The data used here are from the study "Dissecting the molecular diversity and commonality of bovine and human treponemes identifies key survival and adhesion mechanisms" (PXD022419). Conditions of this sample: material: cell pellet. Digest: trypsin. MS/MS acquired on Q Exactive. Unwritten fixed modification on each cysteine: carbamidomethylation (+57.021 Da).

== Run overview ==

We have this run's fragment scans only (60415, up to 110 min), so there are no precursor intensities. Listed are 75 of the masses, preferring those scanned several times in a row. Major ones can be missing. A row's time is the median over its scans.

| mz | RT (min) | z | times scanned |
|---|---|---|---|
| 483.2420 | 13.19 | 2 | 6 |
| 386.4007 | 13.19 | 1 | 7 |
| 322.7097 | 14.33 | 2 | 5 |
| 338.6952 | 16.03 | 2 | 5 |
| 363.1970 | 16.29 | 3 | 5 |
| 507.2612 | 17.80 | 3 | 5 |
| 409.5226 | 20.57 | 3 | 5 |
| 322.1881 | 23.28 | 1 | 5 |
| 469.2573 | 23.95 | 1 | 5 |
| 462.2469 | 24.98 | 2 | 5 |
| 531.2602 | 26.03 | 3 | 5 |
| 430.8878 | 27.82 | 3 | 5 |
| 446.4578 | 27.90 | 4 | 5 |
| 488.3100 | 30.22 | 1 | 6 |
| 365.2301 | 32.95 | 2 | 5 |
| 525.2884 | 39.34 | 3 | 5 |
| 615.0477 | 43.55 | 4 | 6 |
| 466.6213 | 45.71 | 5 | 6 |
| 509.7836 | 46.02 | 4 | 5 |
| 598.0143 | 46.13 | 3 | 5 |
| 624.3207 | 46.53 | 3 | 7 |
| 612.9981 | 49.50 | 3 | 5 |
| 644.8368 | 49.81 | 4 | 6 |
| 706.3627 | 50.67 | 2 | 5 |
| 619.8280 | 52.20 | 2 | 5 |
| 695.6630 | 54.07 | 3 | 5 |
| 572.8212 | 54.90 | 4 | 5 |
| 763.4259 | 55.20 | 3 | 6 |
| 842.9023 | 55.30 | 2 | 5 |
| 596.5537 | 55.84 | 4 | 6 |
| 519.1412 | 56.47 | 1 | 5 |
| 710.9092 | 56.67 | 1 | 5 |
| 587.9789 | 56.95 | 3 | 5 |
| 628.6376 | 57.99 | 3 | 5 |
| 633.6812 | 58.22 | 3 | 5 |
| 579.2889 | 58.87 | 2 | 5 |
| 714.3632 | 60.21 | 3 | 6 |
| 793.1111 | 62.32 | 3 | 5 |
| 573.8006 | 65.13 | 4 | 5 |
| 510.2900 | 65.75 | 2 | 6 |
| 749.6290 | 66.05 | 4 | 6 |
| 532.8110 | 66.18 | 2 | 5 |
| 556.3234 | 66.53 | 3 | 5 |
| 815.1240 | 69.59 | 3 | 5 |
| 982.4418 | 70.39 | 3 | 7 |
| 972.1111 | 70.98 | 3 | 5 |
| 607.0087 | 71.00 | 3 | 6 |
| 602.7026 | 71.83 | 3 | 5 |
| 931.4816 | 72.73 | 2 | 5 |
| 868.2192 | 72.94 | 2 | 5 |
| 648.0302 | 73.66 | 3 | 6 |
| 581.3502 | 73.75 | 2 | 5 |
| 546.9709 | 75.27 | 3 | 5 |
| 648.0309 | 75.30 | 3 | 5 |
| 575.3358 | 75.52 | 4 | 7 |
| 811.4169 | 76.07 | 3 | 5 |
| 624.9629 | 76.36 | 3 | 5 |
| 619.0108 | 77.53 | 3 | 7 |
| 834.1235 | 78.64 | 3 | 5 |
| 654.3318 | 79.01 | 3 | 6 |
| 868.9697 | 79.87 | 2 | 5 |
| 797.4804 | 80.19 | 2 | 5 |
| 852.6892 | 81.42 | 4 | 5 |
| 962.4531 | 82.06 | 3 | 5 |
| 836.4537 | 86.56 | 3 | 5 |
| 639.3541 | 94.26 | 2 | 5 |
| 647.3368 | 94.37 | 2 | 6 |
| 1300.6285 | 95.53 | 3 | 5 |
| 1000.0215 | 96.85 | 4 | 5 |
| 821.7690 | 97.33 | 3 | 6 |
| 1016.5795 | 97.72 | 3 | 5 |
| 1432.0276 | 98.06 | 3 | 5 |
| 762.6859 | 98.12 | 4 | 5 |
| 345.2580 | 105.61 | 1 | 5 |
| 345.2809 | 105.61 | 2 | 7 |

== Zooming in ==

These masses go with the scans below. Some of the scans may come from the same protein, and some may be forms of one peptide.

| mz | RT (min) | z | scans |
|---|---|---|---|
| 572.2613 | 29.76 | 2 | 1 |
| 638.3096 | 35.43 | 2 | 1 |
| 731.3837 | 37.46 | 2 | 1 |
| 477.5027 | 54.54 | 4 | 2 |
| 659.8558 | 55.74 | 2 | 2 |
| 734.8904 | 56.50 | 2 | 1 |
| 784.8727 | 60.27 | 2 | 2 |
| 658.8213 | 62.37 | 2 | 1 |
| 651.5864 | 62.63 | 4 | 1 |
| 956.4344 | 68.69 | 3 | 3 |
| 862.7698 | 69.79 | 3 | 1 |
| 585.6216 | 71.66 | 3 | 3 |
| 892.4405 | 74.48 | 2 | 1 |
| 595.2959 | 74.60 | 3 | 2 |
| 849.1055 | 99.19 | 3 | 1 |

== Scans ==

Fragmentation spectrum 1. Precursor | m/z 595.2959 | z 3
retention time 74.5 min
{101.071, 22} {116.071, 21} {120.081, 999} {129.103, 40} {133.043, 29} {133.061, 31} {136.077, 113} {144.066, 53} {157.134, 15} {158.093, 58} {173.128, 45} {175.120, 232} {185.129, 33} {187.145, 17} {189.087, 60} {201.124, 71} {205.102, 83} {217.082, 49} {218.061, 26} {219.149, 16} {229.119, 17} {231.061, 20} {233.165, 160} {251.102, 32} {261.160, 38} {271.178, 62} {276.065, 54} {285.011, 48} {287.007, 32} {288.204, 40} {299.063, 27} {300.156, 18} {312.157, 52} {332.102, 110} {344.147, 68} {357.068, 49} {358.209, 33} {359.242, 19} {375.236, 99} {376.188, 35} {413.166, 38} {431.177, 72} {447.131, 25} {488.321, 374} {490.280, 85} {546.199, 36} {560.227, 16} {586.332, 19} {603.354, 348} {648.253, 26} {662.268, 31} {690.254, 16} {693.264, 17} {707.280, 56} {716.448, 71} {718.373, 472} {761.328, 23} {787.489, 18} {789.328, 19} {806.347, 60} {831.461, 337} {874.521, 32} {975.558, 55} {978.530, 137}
ID: LFDCGNVFIDDLSLR (very strong)
From: Formimidoylglutamase (hutG, A0AAE6M9M9, Treponema phagedenis)
Assigned peaks: 120.08 (immonium F), 133.04 (immonium C(cam)), 158.09 (y(1)-NH3), 173.13 (internal-LS-CO), 175.12 (y(1)), 201.12 (internal-LS), 218.06 (internal-CG), 229.12 (internal-ID), 231.06 (internal-DD), 233.17 (a(2)), 261.16 (b(2)), 271.18 (y(2)-NH3), 276.07 (internal-DC), 288.20 (y(2)), 332.10 (internal-CGN), 344.15 (internal-IDD), 358.21 (y(3)-NH3), 375.24 (y(3)), 376.19 (b(3)), 431.18 (internal-DDLS), 447.13 (internal-DCGN), 488.32 (y(4)), 603.35 (y(5)), 690.25 (b(6)-NH3), 707.28 (b(6)), 718.37 (y(6)), 789.33 (b(7)-NH3), 806.35 (b(7)), 831.46 (y(7)), 978.53 (y(8))
Apparently also in the isolation window: DTIADYQTSALLMAIR, 3+, precursor 594.64. Ions: 217.08 (b(2)), 359.24 (y(3)), 490.28 (y(4)), 716.45 (y(6)), 787.49 (y(7)), 874.52 (y(8))

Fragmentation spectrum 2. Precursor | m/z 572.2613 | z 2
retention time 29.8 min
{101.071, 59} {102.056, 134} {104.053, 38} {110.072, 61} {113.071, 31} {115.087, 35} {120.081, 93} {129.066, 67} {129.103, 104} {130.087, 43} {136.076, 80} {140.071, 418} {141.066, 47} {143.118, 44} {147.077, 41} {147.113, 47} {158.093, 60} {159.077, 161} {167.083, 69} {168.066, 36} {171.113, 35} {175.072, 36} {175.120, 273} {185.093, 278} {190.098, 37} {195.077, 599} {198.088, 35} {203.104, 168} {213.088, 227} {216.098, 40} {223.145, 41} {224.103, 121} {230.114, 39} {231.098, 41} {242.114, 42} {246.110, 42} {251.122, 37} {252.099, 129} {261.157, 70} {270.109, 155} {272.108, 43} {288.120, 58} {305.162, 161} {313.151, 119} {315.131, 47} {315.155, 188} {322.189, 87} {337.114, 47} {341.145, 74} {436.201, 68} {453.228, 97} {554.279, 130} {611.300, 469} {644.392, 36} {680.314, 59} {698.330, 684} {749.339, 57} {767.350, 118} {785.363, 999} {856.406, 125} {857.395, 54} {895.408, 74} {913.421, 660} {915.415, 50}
ID: ETGASSGTMFR (very strong)
From: Formimidoylglutamase (hutG, A0AAE6M9M9, Treponema phagedenis)
Assigned peaks: 101.07 (internal-GA-CO), 102.06 (a(1)), 104.05 (immonium M), 120.08 (immonium F), 129.07 (internal-GA), 141.07 (internal-TG-H2O), 147.08 (internal-SS-CO), 158.09 (y(1)-NH3), 159.08 (internal-TG), 175.07 (internal-SS), 175.12 (y(1)), 198.09 (internal-GAS-H2O), 203.10 (a(2)), 213.09 (b(2)-H2O), 216.10 (internal-GAS), 230.11 (internal-TGA), 231.10 (b(2)), 246.11 (internal-ASS), 270.11 (b(3)-H2O), 288.12 (b(3)), 305.16 (y(2)-NH3), 322.19 (y(2)), 341.15 (b(4)-H2O), 436.20 (y(3)-NH3), 453.23 (y(3)), 554.28 (y(4)), 611.30 (y(5)), 680.31 (y(6)-H2O), 698.33 (y(6)), 767.35 (y(7)-H2O), 785.36 (y(7)), 856.41 (y(8)), 895.41 (y(9)-H2O), 913.42 (y(9))

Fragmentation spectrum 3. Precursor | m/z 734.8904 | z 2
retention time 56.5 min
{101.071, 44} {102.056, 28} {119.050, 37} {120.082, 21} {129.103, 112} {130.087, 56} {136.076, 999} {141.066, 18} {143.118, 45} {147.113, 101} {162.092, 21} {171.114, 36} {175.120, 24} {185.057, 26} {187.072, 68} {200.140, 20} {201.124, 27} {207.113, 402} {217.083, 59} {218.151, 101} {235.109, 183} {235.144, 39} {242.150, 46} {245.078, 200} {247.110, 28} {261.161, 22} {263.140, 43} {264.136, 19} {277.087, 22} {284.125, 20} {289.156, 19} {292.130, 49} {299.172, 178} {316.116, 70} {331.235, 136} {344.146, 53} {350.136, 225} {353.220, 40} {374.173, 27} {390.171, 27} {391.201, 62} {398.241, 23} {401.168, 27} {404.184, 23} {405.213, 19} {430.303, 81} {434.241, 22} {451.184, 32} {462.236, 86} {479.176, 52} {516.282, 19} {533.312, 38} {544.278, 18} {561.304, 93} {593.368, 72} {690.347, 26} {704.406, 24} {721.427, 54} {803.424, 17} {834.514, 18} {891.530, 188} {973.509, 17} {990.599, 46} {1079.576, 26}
ID: YADEVGIQYVLAK (very strong)
From: Formimidoylglutamase (hutG, A0AAE6M9M9, Treponema phagedenis)
Assigned peaks: 101.07 (immonium Q), 102.06 (immonium E), 129.10 (y(1)-H2O), 130.09 (y(1)-NH3), 136.08 (immonium Y), 143.12 (internal-GI-CO), 147.11 (y(1)), 171.11 (internal-GI), 187.07 (internal-AD), 200.14 (y(2)-H2O), 201.12 (y(2)-NH3), 207.11 (a(2)), 217.08 (internal-DE-CO), 218.15 (y(2)), 235.11 (b(2)), 235.14 (internal-YV-CO), 242.15 (internal-IQ), 245.08 (internal-DE), 263.14 (internal-YV), 264.14 (internal-QY-CO), 292.13 (internal-QY), 299.17 (internal-GIQ), 316.12 (internal-ADE), 331.24 (y(3)), 344.15 (internal-DEV), 350.14 (b(3)), 391.20 (internal-QYV), 398.24 (internal-VGIQ), 401.17 (internal-DEVG), 405.21 (internal-IQY), 430.30 (y(4)), 451.18 (a(4)), 462.24 (internal-GIQY), 479.18 (b(4)), 593.37 (y(5)), 704.41 (y(6)-NH3), 721.43 (y(6)), 834.51 (y(7)), 891.53 (y(8)), 990.60 (y(9))

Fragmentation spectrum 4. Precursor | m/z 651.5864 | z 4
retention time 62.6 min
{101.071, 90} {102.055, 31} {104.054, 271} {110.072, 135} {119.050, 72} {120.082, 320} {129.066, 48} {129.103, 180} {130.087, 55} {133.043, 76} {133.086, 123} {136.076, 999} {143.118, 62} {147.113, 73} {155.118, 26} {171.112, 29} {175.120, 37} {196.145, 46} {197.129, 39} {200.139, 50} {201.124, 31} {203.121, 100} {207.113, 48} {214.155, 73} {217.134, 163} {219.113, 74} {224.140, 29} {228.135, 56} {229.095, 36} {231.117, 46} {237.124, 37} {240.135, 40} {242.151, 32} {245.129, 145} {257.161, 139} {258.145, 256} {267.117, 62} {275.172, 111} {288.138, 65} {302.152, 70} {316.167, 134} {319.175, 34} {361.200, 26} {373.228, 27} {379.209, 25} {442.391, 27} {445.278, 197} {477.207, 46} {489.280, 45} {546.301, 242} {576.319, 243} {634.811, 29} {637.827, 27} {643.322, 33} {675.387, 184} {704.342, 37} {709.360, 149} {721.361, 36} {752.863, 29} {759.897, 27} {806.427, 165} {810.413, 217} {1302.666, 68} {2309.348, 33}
ID: QIHDLNKENNLPFAYMVMGIQK (strong)
From: Formimidoylglutamase (hutG, A0AAE6M9M9, Treponema phagedenis)
Assigned peaks: 101.07 (a(1)), 102.06 (immonium E), 104.05 (immonium M), 110.07 (immonium H), 120.08 (immonium F), 129.10 (y(1)-H2O), 130.09 (y(1)-NH3), 136.08 (immonium Y), 143.12 (internal-GI-CO), 147.11 (y(1)), 171.11 (internal-GI), 200.14 (internal-LN-CO), 203.12 (internal-MV-CO), 214.16 (a(2)), 217.13 (internal-PF-CO), 219.11 (internal-FA), 224.14 (b(2)-H2O), 228.14 (internal-LN), 229.10 (internal-NN), 231.12 (internal-MV), 242.15 (b(2)), 245.13 (internal-PF), 257.16 (y(2)-H2O), 258.15 (y(2)-NH3), 275.17 (y(2)), 288.14 (internal-VMG), 302.15 (internal-MGI), 316.17 (internal-PFA), 361.20 (b(3)-H2O), 379.21 (b(3)), 445.28 (y(4)), 477.21 (b(4)-NH3), 576.32 (y(5)), 675.39 (y(6)), 704.34 (b(6)-NH3), 721.36 (b(6)), 806.43 (y(7))
Apparently also in the isolation window: GNCISYEGFITYGGLSGR, 3+, precursor 650.97. Ions: 175.12 (y(1)), 319.18 (y(3)), 489.28 (y(5)), 546.30 (y(6)), 709.36 (y(7)), 810.41 (y(8))

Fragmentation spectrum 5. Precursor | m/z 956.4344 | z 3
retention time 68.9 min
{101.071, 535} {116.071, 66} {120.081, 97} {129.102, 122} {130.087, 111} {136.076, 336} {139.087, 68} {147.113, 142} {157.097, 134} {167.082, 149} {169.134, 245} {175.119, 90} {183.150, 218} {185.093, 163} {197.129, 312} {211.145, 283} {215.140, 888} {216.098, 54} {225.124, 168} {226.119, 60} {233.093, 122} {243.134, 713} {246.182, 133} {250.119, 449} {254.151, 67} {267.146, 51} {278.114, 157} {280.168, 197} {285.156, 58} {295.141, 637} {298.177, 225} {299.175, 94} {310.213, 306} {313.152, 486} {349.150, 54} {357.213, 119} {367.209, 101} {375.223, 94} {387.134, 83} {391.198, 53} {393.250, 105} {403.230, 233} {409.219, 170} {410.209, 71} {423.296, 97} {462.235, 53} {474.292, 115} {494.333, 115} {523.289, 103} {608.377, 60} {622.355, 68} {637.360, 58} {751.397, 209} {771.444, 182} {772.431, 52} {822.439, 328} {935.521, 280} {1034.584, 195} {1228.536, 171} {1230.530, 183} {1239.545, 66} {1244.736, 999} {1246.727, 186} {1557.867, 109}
ID: NYITEDLNSWTGRVDSVDDYDSFR (weak)
From: Formimidoylglutamase (hutG, A0AAE6M9M9, Treponema phagedenis), if the peptide is right
Assigned peaks: 120.08 (immonium F), 136.08 (immonium Y), 175.12 (y(1)), 250.12 (a(2)), 278.11 (b(2)), 391.20 (b(3)), 409.22 (y(3)), 1230.53 (y(21)-NH3 2+)
Apparently also in the isolation window: ELLPSQPIVLANYVEVK, 2+, precursor 956.54. Ions: 147.11 (y(1)), 243.13 (b(2)), 246.18 (y(2)), 375.22 (y(3)), 474.29 (y(4)), 637.36 (y(5)), 751.40 (y(6)), 822.44 (y(7)), 935.52 (y(8)), 1034.58 (y(9))

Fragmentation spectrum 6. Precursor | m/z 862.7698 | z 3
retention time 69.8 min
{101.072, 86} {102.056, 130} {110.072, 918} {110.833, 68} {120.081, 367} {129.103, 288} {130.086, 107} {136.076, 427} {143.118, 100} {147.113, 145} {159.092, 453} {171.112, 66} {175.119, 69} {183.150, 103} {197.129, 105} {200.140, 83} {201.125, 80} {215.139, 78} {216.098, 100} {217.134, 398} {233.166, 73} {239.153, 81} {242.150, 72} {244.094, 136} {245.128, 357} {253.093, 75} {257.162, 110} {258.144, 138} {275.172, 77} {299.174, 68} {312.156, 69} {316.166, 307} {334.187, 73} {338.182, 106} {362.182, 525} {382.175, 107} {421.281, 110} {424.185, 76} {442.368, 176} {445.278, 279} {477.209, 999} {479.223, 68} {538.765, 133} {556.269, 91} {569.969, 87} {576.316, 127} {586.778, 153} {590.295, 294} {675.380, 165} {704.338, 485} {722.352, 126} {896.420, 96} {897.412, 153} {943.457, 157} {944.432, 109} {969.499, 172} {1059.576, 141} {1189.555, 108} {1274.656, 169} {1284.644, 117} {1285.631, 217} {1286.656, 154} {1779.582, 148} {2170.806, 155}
Compared with scan 4, the neutral mass is about 17.03 Da lighter. Recurring here: scan 4's y(1), y(2), y(4), y(5) and y(6). Shifted by that mass: scan 4's b(3) to 362.18, b(6) to 704.34.
ID: [-17.0265]-QIHDLNKENNLPFAYMVMGIQK (very strong)
From: Formimidoylglutamase (hutG, A0AAE6M9M9, Treponema phagedenis)
Assigned peaks: 101.07 (immonium Q), 102.06 (immonium E), 110.07 (immonium H), 120.08 (immonium F), 129.10 (y(1)-H2O), 130.09 (y(1)-NH3), 136.08 (immonium Y), 143.12 (internal-GI-CO), 147.11 (y(1)), 171.11 (internal-GI), 197.13 (a(2)), 216.10 (internal-EN-CO), 217.13 (internal-PF-CO), 242.15 (internal-IQ), 244.09 (internal-EN), 245.13 (internal-PF), 253.09 (internal-HD), 257.16 (y(2)-H2O), 258.14 (y(2)-NH3), 275.17 (y(2)), 299.17 (internal-GIQ), 316.17 (internal-PFA), 334.19 (a(3)), 362.18 (b(3)), 382.18 (internal-FAY), 445.28 (y(4)), 477.21 (b(4)), 576.32 (y(5)), 586.78 (b(10)-NH3 2+), 590.30 (b(5)), 675.38 (y(6)), 704.34 (b(6)), 943.46 (b(8)-H2O), 944.43 (b(8)-NH3), 969.50 (y(8)), 1189.56 (b(10)), 1284.64 (y(11)), 1285.63 (b(11)-NH3)

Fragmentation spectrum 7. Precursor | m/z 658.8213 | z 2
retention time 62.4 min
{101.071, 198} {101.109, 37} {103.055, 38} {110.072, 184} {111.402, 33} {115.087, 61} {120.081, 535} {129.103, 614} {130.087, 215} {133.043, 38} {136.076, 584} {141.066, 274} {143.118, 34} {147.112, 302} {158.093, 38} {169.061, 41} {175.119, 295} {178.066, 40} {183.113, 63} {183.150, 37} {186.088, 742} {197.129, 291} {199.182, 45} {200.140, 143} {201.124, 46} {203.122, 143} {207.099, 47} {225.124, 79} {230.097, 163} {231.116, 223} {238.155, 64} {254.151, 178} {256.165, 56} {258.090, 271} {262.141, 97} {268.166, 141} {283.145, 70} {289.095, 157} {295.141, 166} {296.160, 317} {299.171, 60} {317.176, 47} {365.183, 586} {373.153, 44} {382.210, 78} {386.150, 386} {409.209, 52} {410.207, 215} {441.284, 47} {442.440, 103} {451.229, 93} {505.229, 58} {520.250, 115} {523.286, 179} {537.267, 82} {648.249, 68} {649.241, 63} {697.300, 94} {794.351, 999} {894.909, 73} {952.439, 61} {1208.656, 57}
ID: [-17.0265]-QLANLPCQFDK (very strong)
From: Formimidoylglutamase (hutG, A0AAE6M9M9, Treponema phagedenis)
Assigned peaks: 101.07 (immonium Q), 101.11 (immonium K), 120.08 (immonium F), 129.10 (y(1)-H2O), 130.09 (y(1)-NH3), 133.04 (immonium C(cam)), 147.11 (y(1)), 197.13 (a(2)), 225.12 (b(2)), 262.14 (y(2)), 268.17 (a(3)), 296.16 (b(3)), 299.17 (internal-LAN), 382.21 (a(4)), 386.15 (internal-PCQ), 409.21 (y(3)), 410.21 (b(4)), 523.29 (b(5)), 537.27 (y(4)), 648.25 (internal-PCQFD), 697.30 (y(5)), 794.35 (y(6))

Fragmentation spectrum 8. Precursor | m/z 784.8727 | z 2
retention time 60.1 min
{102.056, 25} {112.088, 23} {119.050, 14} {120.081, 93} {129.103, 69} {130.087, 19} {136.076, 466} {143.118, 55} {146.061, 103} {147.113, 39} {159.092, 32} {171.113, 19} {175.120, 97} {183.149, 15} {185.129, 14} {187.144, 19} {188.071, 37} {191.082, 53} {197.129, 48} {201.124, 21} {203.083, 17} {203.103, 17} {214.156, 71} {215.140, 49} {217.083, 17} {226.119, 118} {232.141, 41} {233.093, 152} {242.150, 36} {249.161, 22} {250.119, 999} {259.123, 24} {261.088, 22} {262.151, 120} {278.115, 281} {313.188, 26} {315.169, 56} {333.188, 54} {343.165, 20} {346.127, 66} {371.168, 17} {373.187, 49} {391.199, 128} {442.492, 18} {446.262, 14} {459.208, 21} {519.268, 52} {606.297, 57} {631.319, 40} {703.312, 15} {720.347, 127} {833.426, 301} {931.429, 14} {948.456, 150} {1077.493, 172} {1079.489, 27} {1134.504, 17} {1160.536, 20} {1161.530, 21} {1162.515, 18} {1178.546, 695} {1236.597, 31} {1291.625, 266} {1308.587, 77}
ID: NYITEDLNSWTGR (very strong)
From: Formimidoylglutamase (hutG, A0AAE6M9M9, Treponema phagedenis)
Assigned peaks: 102.06 (immonium E), 112.09 (immonium R-NH3), 136.08 (immonium Y), 159.09 (immonium W), 175.12 (y(1)), 187.14 (internal-IT-CO), 197.13 (internal-IT-H2O), 215.14 (internal-IT), 232.14 (y(2)), 250.12 (a(2)), 261.09 (b(2)-NH3), 278.12 (b(2)), 315.17 (internal-LNS), 333.19 (y(3)), 343.17 (internal-DLN), 346.13 (internal-TED), 373.19 (b(3)-H2O), 391.20 (b(3)), 459.21 (internal-ITED), 519.27 (y(4)), 606.30 (y(5)), 703.31 (y(6)-NH3), 720.35 (y(6)), 833.43 (y(7)), 931.43 (y(8)-NH3), 948.46 (y(8)), 1077.49 (y(9)), 1160.54 (y(10)-H2O), 1161.53 (y(10)-NH3), 1178.55 (y(10)), 1291.63 (y(11))

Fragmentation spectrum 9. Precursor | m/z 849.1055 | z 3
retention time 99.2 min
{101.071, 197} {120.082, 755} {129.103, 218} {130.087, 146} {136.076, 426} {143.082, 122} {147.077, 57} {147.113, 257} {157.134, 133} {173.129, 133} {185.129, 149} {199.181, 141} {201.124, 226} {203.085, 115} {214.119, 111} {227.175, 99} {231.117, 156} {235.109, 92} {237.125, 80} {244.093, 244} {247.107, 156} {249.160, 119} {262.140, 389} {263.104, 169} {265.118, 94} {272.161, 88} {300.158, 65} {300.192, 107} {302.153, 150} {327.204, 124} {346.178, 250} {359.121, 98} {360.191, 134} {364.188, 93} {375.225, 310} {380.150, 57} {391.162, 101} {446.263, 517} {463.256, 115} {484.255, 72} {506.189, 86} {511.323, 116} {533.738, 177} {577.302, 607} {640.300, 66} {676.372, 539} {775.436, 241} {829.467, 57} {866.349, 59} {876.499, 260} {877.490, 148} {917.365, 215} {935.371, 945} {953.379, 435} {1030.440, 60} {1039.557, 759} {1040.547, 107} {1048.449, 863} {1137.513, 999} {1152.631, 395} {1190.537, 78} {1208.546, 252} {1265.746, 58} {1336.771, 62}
ID: FDQDSTTASLAAALIYTVVMALDK as its M+1 isotope (very strong)
From: Formimidoylglutamase (hutG, A0AAE6M9M9, Treponema phagedenis)
Assigned peaks: 101.07 (immonium Q), 120.08 (immonium F), 129.10 (y(1)-H2O), 130.09 (y(1)-NH3), 136.08 (immonium Y), 143.08 (internal-AA), 147.11 (y(1)), 157.13 (internal-LA-CO), 173.13 (internal-SL-CO), 185.13 (internal-LA), 199.18 (internal-LI-CO), 201.12 (internal-SL), 203.09 (internal-MA), 214.12 (internal-AAA), 227.18 (internal-LI), 231.12 (internal-VM), 235.11 (a(2)), 237.13 (internal-YT-CO), 244.09 (internal-DQ), 247.11 (internal-YT-H2O), 262.14 (y(2)), 263.10 (b(2)), 265.12 (internal-YT), 272.16 (internal-ASL), 300.16 (internal-ALD), 300.19 (internal-TVV), 302.15 (internal-VMA), 327.20 (internal-LAAA), 346.18 (internal-YTV-H2O), 359.12 (internal-DQD), 364.19 (internal-YTV), 375.23 (y(3)), 391.16 (b(3)), 446.26 (y(4)), 463.26 (internal-YTVV), 506.19 (b(4)), 577.30 (y(5)), 676.37 (y(6)), 775.44 (y(7)), 866.35 (b(8)), 876.50 (y(8)), 935.37 (b(9)-H2O), 953.38 (b(9)), 1039.56 (y(9)), 1048.45 (b(10)-H2O), 1137.51 (b(11)), 1152.63 (y(10)), 1190.54 (b(12)-H2O), 1208.55 (b(12)), 1336.77 (y(12))

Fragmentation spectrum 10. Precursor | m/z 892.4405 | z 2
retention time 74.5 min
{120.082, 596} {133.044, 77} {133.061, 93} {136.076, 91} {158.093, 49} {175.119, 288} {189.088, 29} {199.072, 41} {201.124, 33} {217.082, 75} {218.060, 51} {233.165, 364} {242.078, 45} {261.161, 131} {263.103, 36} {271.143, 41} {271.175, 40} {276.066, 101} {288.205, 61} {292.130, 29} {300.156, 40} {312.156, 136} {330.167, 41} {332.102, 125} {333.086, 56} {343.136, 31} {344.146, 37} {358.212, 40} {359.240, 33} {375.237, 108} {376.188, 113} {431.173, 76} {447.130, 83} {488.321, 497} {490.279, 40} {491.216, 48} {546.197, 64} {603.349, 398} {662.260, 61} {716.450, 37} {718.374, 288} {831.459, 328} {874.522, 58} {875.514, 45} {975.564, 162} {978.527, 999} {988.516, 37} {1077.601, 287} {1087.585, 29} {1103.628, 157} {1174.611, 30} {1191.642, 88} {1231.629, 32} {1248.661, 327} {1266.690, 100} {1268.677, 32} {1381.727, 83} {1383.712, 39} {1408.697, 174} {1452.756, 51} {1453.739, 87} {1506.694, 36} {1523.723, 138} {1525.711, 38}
Same neutral mass as scan 1, at another charge and at about the same time. The peaks in common include scan 1's y(1), y(2), y(3), y(4), y(5), y(6), y(7) and y(8).
ID: LFDCGNVFIDDLSLR (very strong)
From: Formimidoylglutamase (hutG, A0AAE6M9M9, Treponema phagedenis)
Assigned peaks: 120.08 (immonium F), 133.04 (immonium C(cam)), 158.09 (y(1)-NH3), 175.12 (y(1)), 201.12 (internal-LS), 218.06 (internal-CG), 233.17 (a(2)), 261.16 (b(2)), 263.10 (internal-FD), 271.14 (internal-GNV), 271.18 (y(2)-NH3), 276.07 (internal-DC), 288.21 (y(2)), 332.10 (internal-CGN), 333.09 (internal-DCG), 344.15 (internal-IDD), 358.21 (y(3)-NH3), 375.24 (y(3)), 376.19 (b(3)), 431.17 (internal-CGNV), 447.13 (internal-DCGN), 488.32 (y(4)), 491.22 (internal-FIDD), 603.35 (y(5)), 718.37 (y(6)), 831.46 (y(7)), 978.53 (y(8)), 1077.60 (y(9)), 1174.61 (y(10)-NH3), 1191.64 (y(10)), 1231.63 (y(11)-NH3), 1248.66 (y(11)), 1408.70 (y(12)), 1506.69 (y(13)-NH3), 1523.72 (y(13))
Apparently also in the isolation window: DTIADYQTSALLMAIR, 2+, precursor 891.46. Ions: 217.08 (b(2)), 330.17 (b(3)), 359.24 (y(3)), 716.45 (y(6)), 874.52 (y(8)), 975.56 (y(9)), 1103.63 (y(10)), 1266.69 (y(11)), 1381.73 (y(12)), 1452.76 (y(13))

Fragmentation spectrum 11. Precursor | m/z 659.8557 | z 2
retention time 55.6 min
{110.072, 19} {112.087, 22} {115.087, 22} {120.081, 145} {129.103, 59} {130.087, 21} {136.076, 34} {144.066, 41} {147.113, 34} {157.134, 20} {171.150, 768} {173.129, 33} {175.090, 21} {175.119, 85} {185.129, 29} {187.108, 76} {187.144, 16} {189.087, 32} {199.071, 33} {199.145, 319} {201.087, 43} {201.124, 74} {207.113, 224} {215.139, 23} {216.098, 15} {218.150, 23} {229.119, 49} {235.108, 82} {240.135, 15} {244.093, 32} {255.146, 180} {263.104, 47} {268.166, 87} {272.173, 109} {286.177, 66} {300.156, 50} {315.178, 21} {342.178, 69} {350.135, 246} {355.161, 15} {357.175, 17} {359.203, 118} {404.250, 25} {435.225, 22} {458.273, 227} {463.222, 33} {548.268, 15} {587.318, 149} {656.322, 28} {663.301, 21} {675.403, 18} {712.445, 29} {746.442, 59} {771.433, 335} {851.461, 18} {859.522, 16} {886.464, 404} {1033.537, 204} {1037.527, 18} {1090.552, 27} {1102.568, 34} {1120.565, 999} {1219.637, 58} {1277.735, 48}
ID: VVSFDIAEVSPR (very strong)
From: Formimidoylglutamase (hutG, A0AAE6M9M9, Treponema phagedenis)
Assigned peaks: 112.09 (immonium R-NH3), 120.08 (immonium F), 157.13 (internal-IA-CO), 171.15 (a(2)), 175.12 (y(1)), 185.13 (internal-IA), 187.11 (internal-VS), 199.15 (b(2)), 201.09 (internal-AE), 201.12 (internal-DI-CO), 207.11 (internal-SF-CO), 229.12 (internal-DI), 235.11 (internal-SF), 255.15 (y(2)-NH3), 263.10 (internal-FD), 268.17 (b(3)-H2O), 272.17 (y(2)), 286.18 (b(3)), 300.16 (internal-DIA), 342.18 (y(3)-NH3), 350.14 (internal-SFD), 359.20 (y(3)), 435.23 (y(8)-NH3 2+), 458.27 (y(4)), 463.22 (internal-SFDI), 548.27 (b(5)), 587.32 (y(5)), 771.43 (y(7)), 886.46 (y(8)), 1033.54 (y(9)), 1102.57 (y(10)-H2O), 1120.57 (y(10)), 1219.64 (y(11))

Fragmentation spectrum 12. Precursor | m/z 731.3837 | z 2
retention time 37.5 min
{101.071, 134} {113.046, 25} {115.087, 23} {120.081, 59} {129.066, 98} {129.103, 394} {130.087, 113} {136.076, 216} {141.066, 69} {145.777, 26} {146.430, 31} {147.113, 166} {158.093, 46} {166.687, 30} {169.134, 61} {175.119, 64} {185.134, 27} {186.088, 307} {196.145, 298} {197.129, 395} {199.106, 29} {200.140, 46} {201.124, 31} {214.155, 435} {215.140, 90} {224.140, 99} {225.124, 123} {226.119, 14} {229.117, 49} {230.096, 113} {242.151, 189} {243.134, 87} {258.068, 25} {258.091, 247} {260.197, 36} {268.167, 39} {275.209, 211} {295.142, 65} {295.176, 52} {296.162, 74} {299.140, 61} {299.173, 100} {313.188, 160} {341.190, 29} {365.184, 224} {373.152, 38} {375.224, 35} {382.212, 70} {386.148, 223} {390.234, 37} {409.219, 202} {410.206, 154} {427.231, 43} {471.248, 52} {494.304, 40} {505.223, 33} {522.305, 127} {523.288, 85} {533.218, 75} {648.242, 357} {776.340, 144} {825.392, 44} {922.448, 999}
ID: QLANLPCQFDKK (very strong)
From: Formimidoylglutamase (hutG, A0AAE6M9M9, Treponema phagedenis)
Assigned peaks: 101.07 (a(1)), 120.08 (immonium F), 129.10 (y(1)-H2O), 130.09 (y(1)-NH3), 147.11 (y(1)), 158.09 (internal-AN-CO), 186.09 (internal-AN), 214.16 (a(2)), 224.14 (b(2)-H2O), 225.12 (b(2)-NH3), 230.10 (internal-PC-CO), 242.15 (b(2)), 258.09 (internal-PC), 275.21 (y(2)), 295.18 (b(3)-H2O), 296.16 (b(3)-NH3), 299.17 (internal-LAN), 313.19 (b(3)), 386.15 (internal-PCQ), 390.23 (y(3)), 409.22 (b(4)-H2O), 410.21 (b(4)-NH3), 427.23 (b(4)), 522.31 (b(5)-H2O), 523.29 (b(5)-NH3), 533.22 (internal-PCQF), 648.24 (internal-PCQFD), 776.34 (internal-PCQFDK), 825.39 (y(6)), 922.45 (y(7))

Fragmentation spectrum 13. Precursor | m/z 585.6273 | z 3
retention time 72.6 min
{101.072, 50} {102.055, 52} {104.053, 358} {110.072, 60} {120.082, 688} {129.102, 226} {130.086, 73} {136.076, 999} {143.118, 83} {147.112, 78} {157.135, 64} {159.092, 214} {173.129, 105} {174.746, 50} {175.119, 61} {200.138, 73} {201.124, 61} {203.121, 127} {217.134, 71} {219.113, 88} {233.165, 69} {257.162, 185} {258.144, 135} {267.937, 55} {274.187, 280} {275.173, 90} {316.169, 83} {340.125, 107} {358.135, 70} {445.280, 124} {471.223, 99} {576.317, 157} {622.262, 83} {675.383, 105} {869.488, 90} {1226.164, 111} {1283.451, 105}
Against scan 4, the neutral mass is about 848.46 Da lighter. The peaks in common include that scan's y(1), y(2), y(4), y(5) and y(6).
ID: ENNLPFAYMVMGIQK (very strong)
From: Formimidoylglutamase (hutG, A0AAE6M9M9, Treponema phagedenis)
Assigned peaks: 101.07 (immonium Q), 102.06 (a(1)), 104.05 (immonium M), 120.08 (immonium F), 129.10 (y(1)-H2O), 130.09 (y(1)-NH3), 136.08 (immonium Y), 147.11 (y(1)), 219.11 (internal-FA), 257.16 (y(2)-H2O), 258.14 (y(2)-NH3), 275.17 (y(2)), 340.13 (b(3)-H2O), 358.14 (b(3)), 445.28 (y(4)), 471.22 (b(4)), 576.32 (y(5)), 675.38 (y(6))

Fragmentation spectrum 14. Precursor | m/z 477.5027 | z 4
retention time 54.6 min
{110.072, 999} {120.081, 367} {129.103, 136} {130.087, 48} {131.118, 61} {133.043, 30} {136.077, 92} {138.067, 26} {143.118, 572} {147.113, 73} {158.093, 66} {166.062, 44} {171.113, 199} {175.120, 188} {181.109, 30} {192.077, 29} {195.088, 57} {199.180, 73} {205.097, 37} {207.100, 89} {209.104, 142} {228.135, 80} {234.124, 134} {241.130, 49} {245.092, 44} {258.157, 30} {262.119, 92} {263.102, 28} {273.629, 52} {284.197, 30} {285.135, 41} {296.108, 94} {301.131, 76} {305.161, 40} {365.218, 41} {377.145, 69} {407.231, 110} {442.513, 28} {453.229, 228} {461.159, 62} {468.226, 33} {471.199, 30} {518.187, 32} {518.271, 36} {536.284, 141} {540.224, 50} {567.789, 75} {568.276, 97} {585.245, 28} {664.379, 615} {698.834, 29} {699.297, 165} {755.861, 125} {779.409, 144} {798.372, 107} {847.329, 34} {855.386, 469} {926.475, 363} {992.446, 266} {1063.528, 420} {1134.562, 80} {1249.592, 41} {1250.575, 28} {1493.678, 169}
ID: IGIINFDAHFDTRPYK (very strong)
From: Formimidoylglutamase (hutG, A0AAE6M9M9, Treponema phagedenis)
Assigned peaks: 110.07 (immonium H), 120.08 (immonium F), 129.10 (y(1)-H2O), 130.09 (y(1)-NH3), 136.08 (immonium Y), 143.12 (a(2)), 147.11 (y(1)), 171.11 (b(2)), 181.11 (internal-AH-CO), 209.10 (internal-AH), 228.14 (internal-IN), 234.12 (internal-NF-CO), 258.16 (internal-TR), 262.12 (internal-NF), 263.10 (internal-FD), 284.20 (b(3)), 285.14 (internal-HF), 377.15 (internal-NFD), 407.23 (y(3)), 471.20 (internal-FDAH), 518.27 (internal-TRPY), 567.79 (y(9) 2+), 664.38 (y(5)), 698.83 (y(11) 2+), 755.86 (y(12) 2+), 779.41 (y(6)), 926.48 (y(7)), 1063.53 (y(8)), 1134.56 (y(9)), 1249.59 (y(10)), 1493.68 (y(12)-NH3)
Apparently also in the isolation window: ICYHGVMDMFR, 3+, precursor 476.88. Ions: 175.12 (y(1)), 453.23 (y(3)), 699.30 (y(5)), 855.39 (y(7)), 992.45 (y(8))

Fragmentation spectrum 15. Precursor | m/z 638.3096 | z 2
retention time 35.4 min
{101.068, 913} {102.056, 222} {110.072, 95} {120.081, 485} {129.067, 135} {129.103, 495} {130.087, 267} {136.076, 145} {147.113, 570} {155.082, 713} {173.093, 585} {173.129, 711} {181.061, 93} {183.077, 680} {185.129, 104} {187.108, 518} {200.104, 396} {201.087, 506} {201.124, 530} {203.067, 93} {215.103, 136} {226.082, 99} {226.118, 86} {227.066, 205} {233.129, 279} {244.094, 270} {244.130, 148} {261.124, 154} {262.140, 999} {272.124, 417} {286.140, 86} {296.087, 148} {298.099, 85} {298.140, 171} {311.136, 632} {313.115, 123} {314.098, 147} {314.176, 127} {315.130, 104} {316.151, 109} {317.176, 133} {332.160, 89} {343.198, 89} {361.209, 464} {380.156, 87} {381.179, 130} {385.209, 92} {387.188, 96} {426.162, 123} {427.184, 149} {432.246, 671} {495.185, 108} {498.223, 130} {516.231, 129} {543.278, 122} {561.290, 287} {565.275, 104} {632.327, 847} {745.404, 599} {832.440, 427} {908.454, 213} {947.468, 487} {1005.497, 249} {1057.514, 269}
ID: EAQDSLAEAVDK (very strong)
From: Formimidoylglutamase (hutG, A0AAE6M9M9, Treponema phagedenis)
Assigned peaks: 102.06 (a(1)), 129.10 (y(1)-H2O), 130.09 (y(1)-NH3), 147.11 (y(1)), 173.09 (a(2)), 173.13 (internal-SL-CO), 183.08 (b(2)-H2O), 185.13 (internal-LA), 187.11 (internal-VD-CO), 200.10 (internal-AQ), 201.09 (b(2)), 201.12 (internal-SL), 203.07 (internal-DS), 215.10 (internal-VD), 244.09 (internal-QD), 244.13 (y(2)-H2O), 262.14 (y(2)), 272.12 (internal-AEA), 286.14 (internal-AVD), 298.14 (internal-DSL-H2O), 311.14 (b(3)-H2O), 315.13 (internal-AQD), 316.15 (internal-DSL), 343.20 (y(3)-H2O), 361.21 (y(3)), 385.21 (internal-LAEA), 387.19 (internal-DSLA), 426.16 (b(4)-H2O), 432.25 (y(4)), 543.28 (y(5)-H2O), 561.29 (y(5)), 565.28 (y(11)-NH3 2+), 632.33 (y(6)), 745.40 (y(7)), 832.44 (y(8)), 947.47 (y(9)), 1057.51 (y(10)-H2O)

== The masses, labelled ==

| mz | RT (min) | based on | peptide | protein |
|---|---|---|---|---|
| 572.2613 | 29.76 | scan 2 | ETGASSGTMFR | hutG |
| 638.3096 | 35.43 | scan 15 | EAQDSLAEAVDK | hutG |
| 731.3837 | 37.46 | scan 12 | QLANLPCQFDKK | hutG |
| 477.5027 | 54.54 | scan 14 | IGIINFDAHFDTRPYK | hutG |
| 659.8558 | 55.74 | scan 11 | VVSFDIAEVSPR | hutG |
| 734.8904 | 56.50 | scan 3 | YADEVGIQYVLAK | hutG |
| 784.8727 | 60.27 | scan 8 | NYITEDLNSWTGR | hutG |
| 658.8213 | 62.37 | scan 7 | [-17.0265]-QLANLPCQFDK | hutG |
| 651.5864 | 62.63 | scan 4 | QIHDLNKENNLPFAYMVMGIQK | hutG |
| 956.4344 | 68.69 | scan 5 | NYITEDLNSWTGRVDSVDDYDSFR (uncertain) | hutG, if the peptide is right |
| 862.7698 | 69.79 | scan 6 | [-17.0265]-QIHDLNKENNLPFAYMVMGIQK | hutG |
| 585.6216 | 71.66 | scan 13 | ENNLPFAYMVMGIQK | hutG |
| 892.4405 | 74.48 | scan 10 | LFDCGNVFIDDLSLR | hutG |
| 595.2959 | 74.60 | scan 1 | LFDCGNVFIDDLSLR | hutG |
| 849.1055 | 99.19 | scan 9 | FDQDSTTASLAAALIYTVVMALDK as its M+1 isotope | hutG |

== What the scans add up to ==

- Scans 1, 2, 3, 4, 6, 7, 8, 9, 10, 11, 12, 13, 14 and 15: 12 peptides of Formimidoylglutamase (hutG, A0AAE6M9M9, Treponema phagedenis). These scans cover residues 4-16, 81-92, 95-121, 160-208, 218-230 and 297-332 of its 334 residues. Scan 5 may belong here too.